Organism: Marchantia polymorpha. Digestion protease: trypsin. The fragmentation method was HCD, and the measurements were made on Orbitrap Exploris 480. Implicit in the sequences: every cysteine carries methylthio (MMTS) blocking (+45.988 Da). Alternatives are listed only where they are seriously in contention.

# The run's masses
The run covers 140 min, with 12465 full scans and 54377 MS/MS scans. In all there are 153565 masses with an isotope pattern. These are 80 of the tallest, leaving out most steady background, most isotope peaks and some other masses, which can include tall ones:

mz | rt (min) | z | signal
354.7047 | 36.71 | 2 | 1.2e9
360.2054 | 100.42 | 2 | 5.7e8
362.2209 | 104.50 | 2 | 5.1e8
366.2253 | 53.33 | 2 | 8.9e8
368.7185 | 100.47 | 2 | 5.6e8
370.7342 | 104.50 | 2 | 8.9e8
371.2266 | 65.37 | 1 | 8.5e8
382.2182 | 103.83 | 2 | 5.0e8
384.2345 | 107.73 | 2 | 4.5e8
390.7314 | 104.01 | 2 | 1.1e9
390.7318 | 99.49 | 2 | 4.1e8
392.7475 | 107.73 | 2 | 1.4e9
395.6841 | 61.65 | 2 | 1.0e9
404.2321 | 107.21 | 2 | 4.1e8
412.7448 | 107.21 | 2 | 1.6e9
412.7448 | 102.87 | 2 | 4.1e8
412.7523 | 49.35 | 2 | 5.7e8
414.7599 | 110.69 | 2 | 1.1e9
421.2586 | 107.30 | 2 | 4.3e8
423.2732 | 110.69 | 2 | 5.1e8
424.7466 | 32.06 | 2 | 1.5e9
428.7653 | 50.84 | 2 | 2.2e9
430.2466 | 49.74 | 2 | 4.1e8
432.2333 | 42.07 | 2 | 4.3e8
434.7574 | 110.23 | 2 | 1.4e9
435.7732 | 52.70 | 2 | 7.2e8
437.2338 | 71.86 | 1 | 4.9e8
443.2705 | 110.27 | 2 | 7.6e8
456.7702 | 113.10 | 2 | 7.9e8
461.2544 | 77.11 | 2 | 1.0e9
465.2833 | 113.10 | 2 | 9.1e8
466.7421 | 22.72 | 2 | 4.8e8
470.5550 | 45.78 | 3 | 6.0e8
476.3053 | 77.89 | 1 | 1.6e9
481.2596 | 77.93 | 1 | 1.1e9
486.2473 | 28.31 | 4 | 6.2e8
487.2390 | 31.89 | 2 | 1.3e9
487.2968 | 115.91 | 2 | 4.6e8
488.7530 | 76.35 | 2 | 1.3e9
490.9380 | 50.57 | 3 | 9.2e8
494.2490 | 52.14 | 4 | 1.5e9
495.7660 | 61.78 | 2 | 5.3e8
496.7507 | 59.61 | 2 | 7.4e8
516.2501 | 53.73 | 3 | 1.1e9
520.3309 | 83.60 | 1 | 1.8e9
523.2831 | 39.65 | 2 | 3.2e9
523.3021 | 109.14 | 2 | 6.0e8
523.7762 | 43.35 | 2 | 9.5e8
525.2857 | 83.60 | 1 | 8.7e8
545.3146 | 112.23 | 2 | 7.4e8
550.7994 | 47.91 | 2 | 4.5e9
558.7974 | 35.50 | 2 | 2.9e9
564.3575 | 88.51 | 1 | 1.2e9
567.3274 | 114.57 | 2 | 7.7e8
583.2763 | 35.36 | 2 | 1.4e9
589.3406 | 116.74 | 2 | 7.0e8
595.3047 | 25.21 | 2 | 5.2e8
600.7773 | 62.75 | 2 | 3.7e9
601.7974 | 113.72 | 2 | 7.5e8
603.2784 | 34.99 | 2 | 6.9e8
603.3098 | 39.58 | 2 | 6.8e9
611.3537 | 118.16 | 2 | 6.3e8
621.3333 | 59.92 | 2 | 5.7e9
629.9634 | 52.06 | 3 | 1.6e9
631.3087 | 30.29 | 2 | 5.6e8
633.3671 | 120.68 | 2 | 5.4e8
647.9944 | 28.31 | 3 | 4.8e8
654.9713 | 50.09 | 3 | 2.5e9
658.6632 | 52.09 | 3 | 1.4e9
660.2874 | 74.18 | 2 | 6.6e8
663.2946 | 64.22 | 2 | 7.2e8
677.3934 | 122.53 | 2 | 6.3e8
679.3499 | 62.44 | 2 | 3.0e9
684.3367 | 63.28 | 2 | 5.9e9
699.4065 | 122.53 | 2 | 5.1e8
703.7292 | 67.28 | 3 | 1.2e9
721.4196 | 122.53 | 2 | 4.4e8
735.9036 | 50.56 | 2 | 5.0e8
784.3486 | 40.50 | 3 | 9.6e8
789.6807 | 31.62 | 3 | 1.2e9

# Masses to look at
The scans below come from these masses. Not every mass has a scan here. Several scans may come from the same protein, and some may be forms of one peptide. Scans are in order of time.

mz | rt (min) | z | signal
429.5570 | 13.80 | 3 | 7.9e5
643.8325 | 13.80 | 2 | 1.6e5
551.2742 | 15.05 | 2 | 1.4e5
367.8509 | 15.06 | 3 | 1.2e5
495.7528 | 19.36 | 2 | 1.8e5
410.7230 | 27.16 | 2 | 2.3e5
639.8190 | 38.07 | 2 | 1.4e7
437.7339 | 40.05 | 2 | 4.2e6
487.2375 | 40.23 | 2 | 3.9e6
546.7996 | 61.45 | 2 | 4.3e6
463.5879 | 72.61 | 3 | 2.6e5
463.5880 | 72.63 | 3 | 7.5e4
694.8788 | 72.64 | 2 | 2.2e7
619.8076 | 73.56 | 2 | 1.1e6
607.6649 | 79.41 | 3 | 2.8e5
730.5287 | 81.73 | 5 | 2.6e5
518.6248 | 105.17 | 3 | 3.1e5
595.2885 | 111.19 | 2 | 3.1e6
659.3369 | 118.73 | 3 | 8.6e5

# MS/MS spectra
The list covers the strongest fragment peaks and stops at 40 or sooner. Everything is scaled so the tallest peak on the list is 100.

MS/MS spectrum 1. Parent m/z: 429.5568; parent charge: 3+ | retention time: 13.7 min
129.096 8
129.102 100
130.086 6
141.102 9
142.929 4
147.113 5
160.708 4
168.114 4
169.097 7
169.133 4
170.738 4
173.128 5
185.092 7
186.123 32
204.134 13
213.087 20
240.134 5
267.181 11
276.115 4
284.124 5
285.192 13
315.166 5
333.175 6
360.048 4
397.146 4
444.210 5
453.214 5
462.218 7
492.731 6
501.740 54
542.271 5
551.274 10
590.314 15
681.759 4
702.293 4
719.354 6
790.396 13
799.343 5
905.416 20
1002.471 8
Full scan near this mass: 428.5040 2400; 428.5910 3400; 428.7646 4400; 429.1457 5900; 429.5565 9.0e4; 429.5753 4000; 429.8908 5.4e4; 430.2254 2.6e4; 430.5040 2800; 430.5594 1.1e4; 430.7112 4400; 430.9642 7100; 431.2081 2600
Peptide: GKVPDAEKEEGK
Confidence: 99%
Protein: Protein TIC 100 (AXG93_4273s1270, A0A176VGH9)
Peaks accounted for: 147.11 is y1 +K, 204.13 is y2 +G, 333.18 is y3 +E, 462.22 is y4 +E, 590.31 is y5 +K, 719.35 is y6 +E, 790.40 is y7 +A, 905.42 is y8 +D, 453.21 is y8^2+, 1002.47 is y9 +P, 501.74 is y9^2+, 551.27 is y10^2+ +V, 186.12 is b2 +GK, 285.19 is b3 +V, 542.27 is b10^2+, 129.10 is y1-H2O, 130.09 is y1-NH3, 315.17 is y3-H2O, 444.21 is y4-H2O, 492.73 is y9-H2O^2+, 168.11 is b2-H2O, 169.10 is b2-NH3, 267.18 is b3-H2O, 240.13 is b5-H2O^2+, 185.09 is int PD-CO, 213.09 is int PD, 284.12 is int PDA

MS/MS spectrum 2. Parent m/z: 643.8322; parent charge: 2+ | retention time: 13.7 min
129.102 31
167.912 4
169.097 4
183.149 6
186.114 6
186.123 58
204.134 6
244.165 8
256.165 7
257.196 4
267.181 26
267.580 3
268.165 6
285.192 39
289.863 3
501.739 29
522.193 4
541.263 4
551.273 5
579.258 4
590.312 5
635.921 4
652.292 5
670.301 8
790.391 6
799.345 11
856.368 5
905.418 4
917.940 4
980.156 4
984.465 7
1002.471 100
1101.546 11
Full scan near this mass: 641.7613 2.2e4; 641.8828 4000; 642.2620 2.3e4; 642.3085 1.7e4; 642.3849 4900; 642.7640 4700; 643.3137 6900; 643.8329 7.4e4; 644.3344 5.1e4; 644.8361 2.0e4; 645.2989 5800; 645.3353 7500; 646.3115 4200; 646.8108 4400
The same neutral mass as scan 1, in a different charge state and at about the same time. The peaks in common include scan 1's b3, y2, y5, y7, y8, y9, y9^2+ and y10^2+.
Peptide: GKVPDAEKEEGK
Confidence: 99%
Protein: Protein TIC 100 (AXG93_4273s1270, A0A176VGH9)
Peaks accounted for: 204.13 is y2 +GK, 590.31 is y5 +KEE, 790.39 is y7 +AE, 905.42 is y8 +D, 1002.47 is y9 +P, 501.74 is y9^2+, 1101.55 is y10 +V, 551.27 is y10^2+, 186.12 is b2 +GK, 285.19 is b3 +V, 129.10 is y1-H2O, 984.47 is y9-H2O, 169.10 is b2-NH3, 267.18 is b3-H2O, 268.17 is b3-NH3, 257.20 is a3, 541.26 is int PDAEK, 670.30 is int PDAEKE

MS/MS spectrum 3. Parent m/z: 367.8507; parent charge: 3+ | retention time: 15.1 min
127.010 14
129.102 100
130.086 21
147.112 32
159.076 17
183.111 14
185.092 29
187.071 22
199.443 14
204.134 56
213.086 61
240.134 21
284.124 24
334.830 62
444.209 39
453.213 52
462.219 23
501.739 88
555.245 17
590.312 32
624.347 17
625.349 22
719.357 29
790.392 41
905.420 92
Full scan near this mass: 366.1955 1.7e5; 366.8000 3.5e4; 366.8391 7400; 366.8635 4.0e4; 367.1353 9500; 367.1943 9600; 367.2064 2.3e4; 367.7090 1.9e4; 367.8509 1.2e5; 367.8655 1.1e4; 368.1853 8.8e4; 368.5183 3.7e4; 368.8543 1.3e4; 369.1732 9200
Relative to scan 1, the neutral mass is about 185.12 Da lighter. Recurring here: that scan's y2, y4, y5, y6, y7, y8, y8^2+ and y9^2+.
Peptide: VPDAEKEEGK
Confidence: 99%
Protein: Protein TIC 100 (AXG93_4273s1270, A0A176VGH9)
Peaks accounted for: 147.11 is y1 +K, 204.13 is y2 +G, 462.22 is y4 +EE, 590.31 is y5 +K, 719.36 is y6 +E, 790.39 is y7 +A, 905.42 is y8 +D, 453.21 is y8^2+, 501.74 is y9^2+ +P, 334.83 is y9^3+, 129.10 is y1-H2O, 130.09 is y1-NH3, 444.21 is y4-H2O, 159.08 is int DA-CO, 185.09 is int PD-CO, 187.07 is int DA, 213.09 is int PD, 284.12 is int PDA

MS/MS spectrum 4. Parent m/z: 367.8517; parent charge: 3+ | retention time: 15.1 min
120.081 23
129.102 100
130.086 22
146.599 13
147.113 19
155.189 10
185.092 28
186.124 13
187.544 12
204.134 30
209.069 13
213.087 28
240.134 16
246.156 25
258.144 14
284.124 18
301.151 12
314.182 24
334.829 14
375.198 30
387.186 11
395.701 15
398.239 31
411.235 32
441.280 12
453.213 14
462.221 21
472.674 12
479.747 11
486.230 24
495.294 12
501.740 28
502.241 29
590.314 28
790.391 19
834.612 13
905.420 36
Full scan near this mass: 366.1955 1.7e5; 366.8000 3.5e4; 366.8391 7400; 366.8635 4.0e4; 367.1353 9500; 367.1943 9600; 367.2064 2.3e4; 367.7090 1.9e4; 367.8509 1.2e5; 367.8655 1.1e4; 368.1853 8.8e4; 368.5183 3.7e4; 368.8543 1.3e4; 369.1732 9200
Same precursor as scan 3 and at about the same time. Recurring here: that scan's y2, y4, y5, y7, y8, y8^2+, y9^2+ and y9^3+.
Peptide: VPDAEKEEGK
Confidence: 99%
Protein: Protein TIC 100 (AXG93_4273s1270, A0A176VGH9)
Peaks accounted for: 147.11 is y1 +K, 204.13 is y2 +G, 462.22 is y4 +EE, 590.31 is y5 +K, 790.39 is y7 +AE, 395.70 is y7^2+, 905.42 is y8 +D, 453.21 is y8^2+, 501.74 is y9^2+ +P, 334.83 is y9^3+, 129.10 is y1-H2O, 130.09 is y1-NH3, 186.12 is y2-H2O, 387.19 is y7-NH3^2+, 284.12 is int PDA, 502.24 is y9^2+ M+1

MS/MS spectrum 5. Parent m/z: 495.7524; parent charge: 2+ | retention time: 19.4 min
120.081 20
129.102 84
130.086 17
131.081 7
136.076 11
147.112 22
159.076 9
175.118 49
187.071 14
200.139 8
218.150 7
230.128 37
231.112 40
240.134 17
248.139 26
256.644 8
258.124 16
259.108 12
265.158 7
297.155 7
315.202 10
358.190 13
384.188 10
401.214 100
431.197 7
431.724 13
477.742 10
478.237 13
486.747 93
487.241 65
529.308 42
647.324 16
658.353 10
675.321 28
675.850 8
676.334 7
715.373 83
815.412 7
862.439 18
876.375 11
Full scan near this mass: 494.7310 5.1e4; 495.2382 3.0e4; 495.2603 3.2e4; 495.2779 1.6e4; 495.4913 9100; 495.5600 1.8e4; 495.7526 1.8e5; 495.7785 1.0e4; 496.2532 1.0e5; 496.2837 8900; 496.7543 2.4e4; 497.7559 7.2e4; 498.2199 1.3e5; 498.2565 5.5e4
Peptide: QFGEKPER
Confidence: 99%
Protein: Protein TIC 100 (AXG93_4273s1270, A0A176VGH9)
Peaks accounted for: 175.12 is y1 +R, 401.21 is y3 +PE, 529.31 is y4 +K, 265.16 is y4^2+, 658.35 is y5 +E, 715.37 is y6 +G, 358.19 is y6^2+, 862.44 is y7 +F, 431.72 is y7^2+, 384.19 is y3-NH3, 256.64 is y4-NH3^2+, 258.12 is b2-H2O, 259.11 is b2-NH3, 248.14 is a2, 486.75 is parent-H2O^2+, 487.24 is parent-NH3^2+, 159.08 is int GE-CO, 187.07 is int GE, 120.08 is Imm-F

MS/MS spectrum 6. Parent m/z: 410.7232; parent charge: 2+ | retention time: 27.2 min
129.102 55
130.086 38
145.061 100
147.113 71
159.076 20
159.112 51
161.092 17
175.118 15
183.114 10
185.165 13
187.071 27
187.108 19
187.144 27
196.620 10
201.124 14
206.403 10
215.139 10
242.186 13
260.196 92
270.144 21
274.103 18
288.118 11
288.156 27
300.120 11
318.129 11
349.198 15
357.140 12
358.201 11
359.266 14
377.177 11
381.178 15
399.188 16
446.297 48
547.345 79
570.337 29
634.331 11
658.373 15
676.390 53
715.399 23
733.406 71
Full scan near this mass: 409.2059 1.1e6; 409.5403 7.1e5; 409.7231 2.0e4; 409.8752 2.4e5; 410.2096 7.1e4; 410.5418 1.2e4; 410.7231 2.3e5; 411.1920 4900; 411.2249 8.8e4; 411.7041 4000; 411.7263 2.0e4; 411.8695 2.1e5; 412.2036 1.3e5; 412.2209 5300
Peptide: SGETSVLK
Confidence: 99%
Protein: a variant or close relative of C-terminal of Roc (COR) domain-containing protein (AXG93_3612s1000, A0A176WB59)
Peaks accounted for: 147.11 is y1 +K, 260.20 is y2 +L, 359.27 is y3 +V, 446.30 is y4 +S, 547.35 is y5 +T, 676.39 is y6 +E, 733.41 is y7 +G, 145.06 is b2 +SG, 274.10 is b3 +E, 129.10 is y1-H2O, 130.09 is y1-NH3, 242.19 is y2-H2O, 215.14 is y4-NH3^2+, 658.37 is y6-H2O, 715.40 is y7-H2O, 358.20 is y7-H2O^2+, 357.14 is b4-H2O, 159.08 is int GE-CO, 159.11 is int SV-CO, 187.07 is int GE, 187.11 is int SV, 270.14 is int TSV-H2O, 288.12 is int GET, 288.16 is int TSV, 300.12 is int ETS-H2O, 318.13 is int ETS

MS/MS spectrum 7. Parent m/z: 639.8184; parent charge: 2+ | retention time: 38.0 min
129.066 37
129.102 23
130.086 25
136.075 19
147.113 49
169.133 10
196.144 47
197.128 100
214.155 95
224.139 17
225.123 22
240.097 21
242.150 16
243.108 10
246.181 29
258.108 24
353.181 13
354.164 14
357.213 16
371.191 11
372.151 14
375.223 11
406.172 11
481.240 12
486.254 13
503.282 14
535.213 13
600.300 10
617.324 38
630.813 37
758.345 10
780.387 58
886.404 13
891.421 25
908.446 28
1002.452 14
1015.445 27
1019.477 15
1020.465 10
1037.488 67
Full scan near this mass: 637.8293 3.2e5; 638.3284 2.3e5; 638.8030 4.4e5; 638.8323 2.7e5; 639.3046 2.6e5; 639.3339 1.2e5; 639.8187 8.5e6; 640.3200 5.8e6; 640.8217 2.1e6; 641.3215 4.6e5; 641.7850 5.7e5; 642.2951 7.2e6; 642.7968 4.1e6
Peptide: QIEQYNQEVK
Confidence: 99%
Protein: ATP synthase subunit alpha, chloroplastic (atpA, P06283)
Peaks accounted for: 147.11 is y1 +K, 246.18 is y2 +V, 375.22 is y3 +E, 503.28 is y4 +Q, 617.32 is y5 +N, 780.39 is y6 +Y, 908.45 is y7 +Q, 1037.49 is y8 +E, 242.15 is b2 +QI, 371.19 is b3 +E, 129.10 is y1-H2O, 130.09 is y1-NH3, 357.21 is y3-H2O, 486.25 is y4-NH3, 600.30 is y5-NH3, 891.42 is y7-NH3, 1019.48 is y8-H2O, 1020.47 is y8-NH3, 224.14 is b2-H2O, 225.12 is b2-NH3, 353.18 is b3-H2O, 354.16 is b3-NH3, 481.24 is b4-H2O, 758.35 is b6-H2O, 886.40 is b7-H2O, 1015.45 is b8-H2O, 214.16 is a2, 630.81 is parent-H2O^2+, 240.10 is int EQ-H2O, 243.11 is int NQ, 258.11 is int EQ, 372.15 is int NQE, 406.17 is int QYN, 535.21 is int EQYN, 136.08 is Imm-Y

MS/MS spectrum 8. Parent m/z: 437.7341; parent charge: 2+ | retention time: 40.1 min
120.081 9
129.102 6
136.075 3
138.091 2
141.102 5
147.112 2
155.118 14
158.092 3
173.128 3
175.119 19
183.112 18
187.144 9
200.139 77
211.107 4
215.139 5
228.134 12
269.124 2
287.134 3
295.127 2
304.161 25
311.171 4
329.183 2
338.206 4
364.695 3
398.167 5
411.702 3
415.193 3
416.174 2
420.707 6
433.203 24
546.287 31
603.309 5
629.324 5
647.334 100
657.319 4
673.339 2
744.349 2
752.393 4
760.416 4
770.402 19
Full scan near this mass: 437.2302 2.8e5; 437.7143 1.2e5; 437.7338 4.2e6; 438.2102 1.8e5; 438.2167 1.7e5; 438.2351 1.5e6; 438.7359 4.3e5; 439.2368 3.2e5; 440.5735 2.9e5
Peptide: NLTIEER
Confidence: 98%
Protein: Protein TIC 100 (AXG93_4273s1270, A0A176VGH9)
Peaks accounted for: 175.12 is y1 +R, 304.16 is y2 +E, 433.20 is y3 +E, 546.29 is y4 +I, 647.33 is y5 +T, 760.42 is y6 +L, 228.13 is b2 +NL, 329.18 is b3 +T, 158.09 is y1-NH3, 287.13 is y2-NH3, 415.19 is y3-H2O, 416.17 is y3-NH3, 629.32 is y5-H2O, 211.11 is b2-NH3, 311.17 is b3-H2O, 200.14 is a2, 187.14 is int LT-CO, 215.14 is int LT

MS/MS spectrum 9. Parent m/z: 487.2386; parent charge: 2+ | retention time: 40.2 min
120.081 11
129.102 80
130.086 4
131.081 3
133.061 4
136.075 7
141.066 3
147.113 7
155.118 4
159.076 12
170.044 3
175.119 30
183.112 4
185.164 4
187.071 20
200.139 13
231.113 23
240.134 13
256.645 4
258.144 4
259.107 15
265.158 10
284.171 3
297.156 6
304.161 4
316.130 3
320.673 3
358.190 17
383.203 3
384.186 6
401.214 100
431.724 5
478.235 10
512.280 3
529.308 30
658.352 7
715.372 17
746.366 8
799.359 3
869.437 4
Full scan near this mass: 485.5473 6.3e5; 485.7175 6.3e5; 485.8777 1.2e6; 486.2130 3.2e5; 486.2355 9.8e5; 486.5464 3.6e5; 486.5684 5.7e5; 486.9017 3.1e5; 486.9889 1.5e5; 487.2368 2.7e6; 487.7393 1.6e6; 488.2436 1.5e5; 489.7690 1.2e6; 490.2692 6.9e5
Relative to scan 5, this peptide measures about 17.03 Da lighter. Recurring here: scan 5's y1, y3, y4, y4^2+, y5, y6, y6^2+ and y7^2+.
Peptide: [Gln->pyro-Glu]-QFGEKPER
Confidence: 99%
Protein: Protein TIC 100 (AXG93_4273s1270, A0A176VGH9)
Peaks accounted for: 175.12 is y1 +R, 304.16 is y2 +E, 401.21 is y3 +P, 529.31 is y4 +K, 265.16 is y4^2+, 658.35 is y5 +E, 715.37 is y6 +G, 358.19 is y6^2+, 431.72 is y7^2+ +F, 259.11 is b2 +[Gln->pyro-Glu]-QF, 316.13 is b3 +G, 799.36 is b7, 383.20 is y3-H2O, 384.19 is y3-NH3, 512.28 is y4-NH3, 256.65 is y4-NH3^2+, 320.67 is y5-H2O^2+, 231.11 is a2, 478.24 is parent-H2O^2+, 159.08 is int GE-CO, 187.07 is int GE, 240.13 is int EK-H2O, 258.14 is int EK, 120.08 is Imm-F

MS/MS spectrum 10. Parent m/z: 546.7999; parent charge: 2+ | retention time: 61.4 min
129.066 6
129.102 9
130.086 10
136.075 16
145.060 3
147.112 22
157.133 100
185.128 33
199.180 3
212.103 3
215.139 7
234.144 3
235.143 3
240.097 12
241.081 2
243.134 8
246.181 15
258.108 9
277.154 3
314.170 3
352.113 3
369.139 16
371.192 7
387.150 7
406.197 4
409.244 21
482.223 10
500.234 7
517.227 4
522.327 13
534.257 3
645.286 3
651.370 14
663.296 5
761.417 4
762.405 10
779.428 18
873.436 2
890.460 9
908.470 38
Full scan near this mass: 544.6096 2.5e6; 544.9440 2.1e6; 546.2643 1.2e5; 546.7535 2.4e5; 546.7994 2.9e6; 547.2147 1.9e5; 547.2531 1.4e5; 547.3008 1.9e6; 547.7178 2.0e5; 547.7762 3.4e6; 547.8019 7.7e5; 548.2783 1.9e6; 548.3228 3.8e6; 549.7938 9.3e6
Peptide: ALEQELYVK
Confidence: 99%
Protein: Protein TIC 100 (AXG93_4273s1270, A0A176VGH9)
Peaks accounted for: 147.11 is y1 +K, 246.18 is y2 +V, 409.24 is y3 +Y, 522.33 is y4 +L, 651.37 is y5 +E, 779.43 is y6 +Q, 908.47 is y7 +E, 185.13 is b2 +AL, 314.17 is b3 +E, 129.10 is y1-H2O, 130.09 is y1-NH3, 761.42 is y6-H2O, 762.41 is y6-NH3, 890.46 is y7-H2O, 157.13 is a2, 215.14 is int LE-CO, 240.10 is int EQ-H2O, 243.13 is int LE, 258.11 is int EQ, 277.15 is int LY, 369.14 is int EQE-H2O, 371.19 is int LEQ, 387.15 is int EQE, 406.20 is int ELY, 500.23 is int LEQE, 534.26 is int QELY, 136.08 is Imm-Y

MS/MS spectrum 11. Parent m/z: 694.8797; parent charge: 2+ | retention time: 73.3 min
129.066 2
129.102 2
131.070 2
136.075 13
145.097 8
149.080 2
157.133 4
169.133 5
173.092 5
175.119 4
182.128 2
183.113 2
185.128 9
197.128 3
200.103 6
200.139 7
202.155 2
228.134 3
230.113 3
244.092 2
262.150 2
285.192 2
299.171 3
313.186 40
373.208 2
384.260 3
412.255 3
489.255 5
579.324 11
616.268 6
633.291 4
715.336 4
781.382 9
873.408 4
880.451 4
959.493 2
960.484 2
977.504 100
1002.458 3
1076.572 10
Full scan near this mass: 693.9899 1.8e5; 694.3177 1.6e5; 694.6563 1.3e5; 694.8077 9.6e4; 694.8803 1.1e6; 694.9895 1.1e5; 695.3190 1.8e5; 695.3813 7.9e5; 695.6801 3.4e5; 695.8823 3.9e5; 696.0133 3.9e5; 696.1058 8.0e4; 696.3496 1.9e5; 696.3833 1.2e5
Peptide: IAQVPVSDAYLGR
Confidence: 99%
Protein: a variant or close relative of ATP synthase subunit alpha, chloroplastic (atpA, P06283)
Peaks accounted for: 175.12 is y1 +R, 579.32 is y5, 781.38 is y7 +SD, 880.45 is y8 +V, 977.50 is y9 +P, 489.26 is y9^2+, 1076.57 is y10 +V, 185.13 is b2 +IA, 313.19 is b3 +Q, 412.26 is b4 +V, 959.49 is y9-H2O, 960.48 is y9-NH3, 157.13 is a2, 285.19 is a3, 384.26 is a4, 169.13 is int VP-CO, 197.13 is int VP, 200.10 is int AQ, 200.14 is int QV-CO, 228.13 is int QV, 299.17 is int AQV, 633.29 is int PVSDAY, 136.08 is Imm-Y

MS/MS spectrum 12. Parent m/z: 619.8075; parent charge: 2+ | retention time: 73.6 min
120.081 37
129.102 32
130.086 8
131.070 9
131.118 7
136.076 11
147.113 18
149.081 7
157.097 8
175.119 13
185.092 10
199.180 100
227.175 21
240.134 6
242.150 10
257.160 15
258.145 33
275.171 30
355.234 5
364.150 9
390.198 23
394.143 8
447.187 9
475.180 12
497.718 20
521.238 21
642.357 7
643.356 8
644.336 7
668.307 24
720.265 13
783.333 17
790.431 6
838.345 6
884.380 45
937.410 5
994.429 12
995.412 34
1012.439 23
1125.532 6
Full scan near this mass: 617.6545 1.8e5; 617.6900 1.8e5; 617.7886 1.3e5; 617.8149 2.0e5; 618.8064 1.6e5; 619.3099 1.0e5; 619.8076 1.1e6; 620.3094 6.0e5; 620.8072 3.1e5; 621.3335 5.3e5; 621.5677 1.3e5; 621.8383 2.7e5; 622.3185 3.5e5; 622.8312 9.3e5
Peptide: LLQTDFMDQK
Confidence: 99%
Protein: Protein TIC 100 (AXG93_4273s1270, A0A176VGH9)
Peaks accounted for: 147.11 is y1 +K, 275.17 is y2 +Q, 390.20 is y3 +D, 521.24 is y4 +M, 668.31 is y5 +F, 783.33 is y6 +D, 884.38 is y7 +T, 1012.44 is y8 +Q, 1125.53 is y9 +L, 227.18 is b2 +LL, 355.23 is b3 +Q, 129.10 is y1-H2O, 130.09 is y1-NH3, 257.16 is y2-H2O, 258.15 is y2-NH3, 994.43 is y8-H2O, 995.41 is y8-NH3, 497.72 is y8-H2O^2+, 199.18 is a2, 242.15 is int LQ, 364.15 is int TDF, 394.14 is int DFM, 120.08 is Imm-F

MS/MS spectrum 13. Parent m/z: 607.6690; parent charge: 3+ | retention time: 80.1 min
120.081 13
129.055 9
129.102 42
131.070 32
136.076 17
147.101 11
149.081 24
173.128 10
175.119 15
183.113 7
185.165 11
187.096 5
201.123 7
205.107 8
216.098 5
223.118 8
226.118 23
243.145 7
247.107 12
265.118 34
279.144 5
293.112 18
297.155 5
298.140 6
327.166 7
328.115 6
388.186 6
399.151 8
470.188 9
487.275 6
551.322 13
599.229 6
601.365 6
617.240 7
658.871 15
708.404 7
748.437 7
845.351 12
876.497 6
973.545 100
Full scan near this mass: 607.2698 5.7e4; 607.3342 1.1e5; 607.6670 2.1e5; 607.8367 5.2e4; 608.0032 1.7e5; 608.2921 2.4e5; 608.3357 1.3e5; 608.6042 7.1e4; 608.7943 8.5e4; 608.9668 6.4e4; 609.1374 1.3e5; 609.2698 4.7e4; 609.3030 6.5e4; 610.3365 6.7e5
Peptide: EYLVTNKPQFAEIIR
Confidence: 99%
Protein: ATP synthase subunit alpha, chloroplastic (atpA, P06283)
Peaks accounted for: 175.12 is y1 +R, 601.37 is y5, 748.44 is y6 +F, 876.50 is y7 +Q, 973.55 is y8 +P, 487.28 is y8^2+, 551.32 is y9^2+ +K, 658.87 is y11^2+ +TN, 708.40 is y12^2+ +V, 293.11 is b2 +EY, 388.19 is b3-H2O, 265.12 is a2, 173.13 is int VT-CO, 183.11 is int VT-H2O, 201.12 is int VT, 216.10 is int TN, 226.12 is int PQ, 243.15 is int NK, 120.08 is Imm-F, 136.08 is Imm-Y

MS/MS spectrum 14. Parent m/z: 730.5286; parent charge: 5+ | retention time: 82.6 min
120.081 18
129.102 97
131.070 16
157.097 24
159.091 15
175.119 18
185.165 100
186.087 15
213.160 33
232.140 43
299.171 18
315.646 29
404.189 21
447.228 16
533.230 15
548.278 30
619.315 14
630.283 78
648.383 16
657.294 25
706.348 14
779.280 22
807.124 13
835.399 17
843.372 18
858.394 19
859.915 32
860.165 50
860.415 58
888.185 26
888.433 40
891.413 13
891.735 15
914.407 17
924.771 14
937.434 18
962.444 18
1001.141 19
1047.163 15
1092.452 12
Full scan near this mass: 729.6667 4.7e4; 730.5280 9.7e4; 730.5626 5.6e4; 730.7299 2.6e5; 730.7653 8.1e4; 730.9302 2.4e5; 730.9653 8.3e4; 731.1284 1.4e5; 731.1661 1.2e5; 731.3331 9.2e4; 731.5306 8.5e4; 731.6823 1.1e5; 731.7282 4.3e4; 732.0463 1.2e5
Peptide: no peptide assigned

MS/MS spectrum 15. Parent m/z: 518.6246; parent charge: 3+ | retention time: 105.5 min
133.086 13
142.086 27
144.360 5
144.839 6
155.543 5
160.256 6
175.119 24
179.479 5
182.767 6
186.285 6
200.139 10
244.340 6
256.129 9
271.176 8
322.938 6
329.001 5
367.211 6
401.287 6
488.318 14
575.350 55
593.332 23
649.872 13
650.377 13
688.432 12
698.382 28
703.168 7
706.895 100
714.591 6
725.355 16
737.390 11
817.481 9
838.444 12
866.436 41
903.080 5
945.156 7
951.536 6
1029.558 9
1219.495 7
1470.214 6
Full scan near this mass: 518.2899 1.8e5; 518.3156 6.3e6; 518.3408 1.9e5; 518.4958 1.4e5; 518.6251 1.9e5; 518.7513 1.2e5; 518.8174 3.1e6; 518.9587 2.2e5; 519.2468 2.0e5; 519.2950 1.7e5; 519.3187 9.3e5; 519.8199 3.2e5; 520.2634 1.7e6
Peptide: [Acetyl]-VNIRPDEISSIIR
Confidence: 99%
Protein: ATP synthase subunit alpha, chloroplastic (atpA, P06283)
Peaks accounted for: 175.12 is y1 +R, 401.29 is y3 +II, 488.32 is y4 +S, 575.35 is y5 +S, 688.43 is y6 +I, 817.48 is y7 +E, 1029.56 is y9 +PD, 593.33 is y10^2+ +R, 649.87 is y11^2+ +I, 706.90 is y12^2+ +N, 142.09 is b1 +[Acetyl]-V, 256.13 is b2 +N, 737.39 is b6, 866.44 is b7 +E, 271.18 is y2-NH3, 698.38 is y12-NH3^2+, 838.44 is a7, 650.38 is y11^2+ M+1

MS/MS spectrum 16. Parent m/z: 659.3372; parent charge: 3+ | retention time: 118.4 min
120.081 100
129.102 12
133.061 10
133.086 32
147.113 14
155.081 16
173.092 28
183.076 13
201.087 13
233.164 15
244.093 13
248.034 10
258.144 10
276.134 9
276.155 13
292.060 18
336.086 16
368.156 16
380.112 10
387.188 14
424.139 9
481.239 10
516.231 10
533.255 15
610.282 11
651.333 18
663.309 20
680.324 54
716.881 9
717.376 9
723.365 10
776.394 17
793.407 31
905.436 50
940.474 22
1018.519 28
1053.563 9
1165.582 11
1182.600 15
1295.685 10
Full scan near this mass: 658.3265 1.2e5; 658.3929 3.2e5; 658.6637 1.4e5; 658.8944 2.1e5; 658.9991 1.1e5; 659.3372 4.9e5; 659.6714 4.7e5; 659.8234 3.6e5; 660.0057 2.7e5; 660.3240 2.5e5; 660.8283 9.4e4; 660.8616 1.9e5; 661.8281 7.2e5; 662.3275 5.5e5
Peptide: EAITEHIELFLFQEEK
Confidence: 99%
Protein: ATP synthase subunit alpha, chloroplastic (atpA, P06283)
Peaks accounted for: 147.11 is y1 +K, 276.16 is y2 +E, 533.26 is y4 +QE, 680.32 is y5 +F, 793.41 is y6 +L, 940.47 is y7 +F, 1053.56 is y8 +L, 1182.60 is y9 +E, 1295.69 is y10 +I, 716.88 is y11^2+ +H, 201.09 is b2 +EA, 129.10 is y1-H2O, 258.14 is y2-H2O, 387.19 is y3-H2O, 516.23 is y4-NH3, 183.08 is b2-H2O, 663.31 is b6-H2O, 776.39 is b7-H2O, 905.44 is b8-H2O, 1018.52 is b9-H2O, 1165.58 is b10-H2O, 173.09 is a2, 276.13 is int FQ, 368.16 is int TEH, 481.24 is int ITEH, 120.08 is Imm-F, 717.38 is y11^2+ M+1

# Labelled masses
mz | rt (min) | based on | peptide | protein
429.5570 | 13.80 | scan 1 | GKVPDAEKEEGK | Protein TIC 100 (A0A176VGH9)
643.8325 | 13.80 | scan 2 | GKVPDAEKEEGK | Protein TIC 100 (A0A176VGH9)
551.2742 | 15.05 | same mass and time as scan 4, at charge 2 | VPDAEKEEGK | Protein TIC 100 (A0A176VGH9)
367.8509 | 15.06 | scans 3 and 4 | VPDAEKEEGK | Protein TIC 100 (A0A176VGH9)
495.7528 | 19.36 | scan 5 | QFGEKPER | Protein TIC 100 (A0A176VGH9)
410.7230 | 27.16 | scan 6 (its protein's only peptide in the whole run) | SGETSVLK | a variant or close relative of C-terminal of Roc (COR) domain-containing protein (A0A176WB59) (rests on one peptide)
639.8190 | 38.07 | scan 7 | QIEQYNQEVK | atpA
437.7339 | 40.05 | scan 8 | NLTIEER | Protein TIC 100 (A0A176VGH9)
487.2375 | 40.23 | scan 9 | [Gln->pyro-Glu]-QFGEKPER | Protein TIC 100 (A0A176VGH9)
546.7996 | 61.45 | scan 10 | ALEQELYVK | Protein TIC 100 (A0A176VGH9)
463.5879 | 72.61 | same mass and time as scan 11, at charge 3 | IAQVPVSDAYLGR | a variant or close relative of atpA
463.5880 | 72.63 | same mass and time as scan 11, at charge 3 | IAQVPVSDAYLGR | a variant or close relative of atpA
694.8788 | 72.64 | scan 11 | IAQVPVSDAYLGR | a variant or close relative of atpA
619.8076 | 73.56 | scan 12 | LLQTDFMDQK | Protein TIC 100 (A0A176VGH9)
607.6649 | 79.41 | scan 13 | EYLVTNKPQFAEIIR | atpA
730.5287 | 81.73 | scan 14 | unlabelled | -
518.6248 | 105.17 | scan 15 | [Acetyl]-VNIRPDEISSIIR | atpA
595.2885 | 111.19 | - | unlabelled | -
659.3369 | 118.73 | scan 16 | EAITEHIELFLFQEEK | atpA

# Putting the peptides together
- Scans 1, 2, 3, 4, 5, 8, 9, 10 and 12: 6 peptides of Protein TIC 100 (AXG93_4273s1270, A0A176VGH9). These scans cover residues 38-49, 292-301, 335-342, 585-591 and 624-632 of its 908 residues.
- Scans 7, 11, 13, 15 and 16: 5 peptides of ATP synthase subunit alpha, chloroplastic (atpA, P06283) or of its close relatives.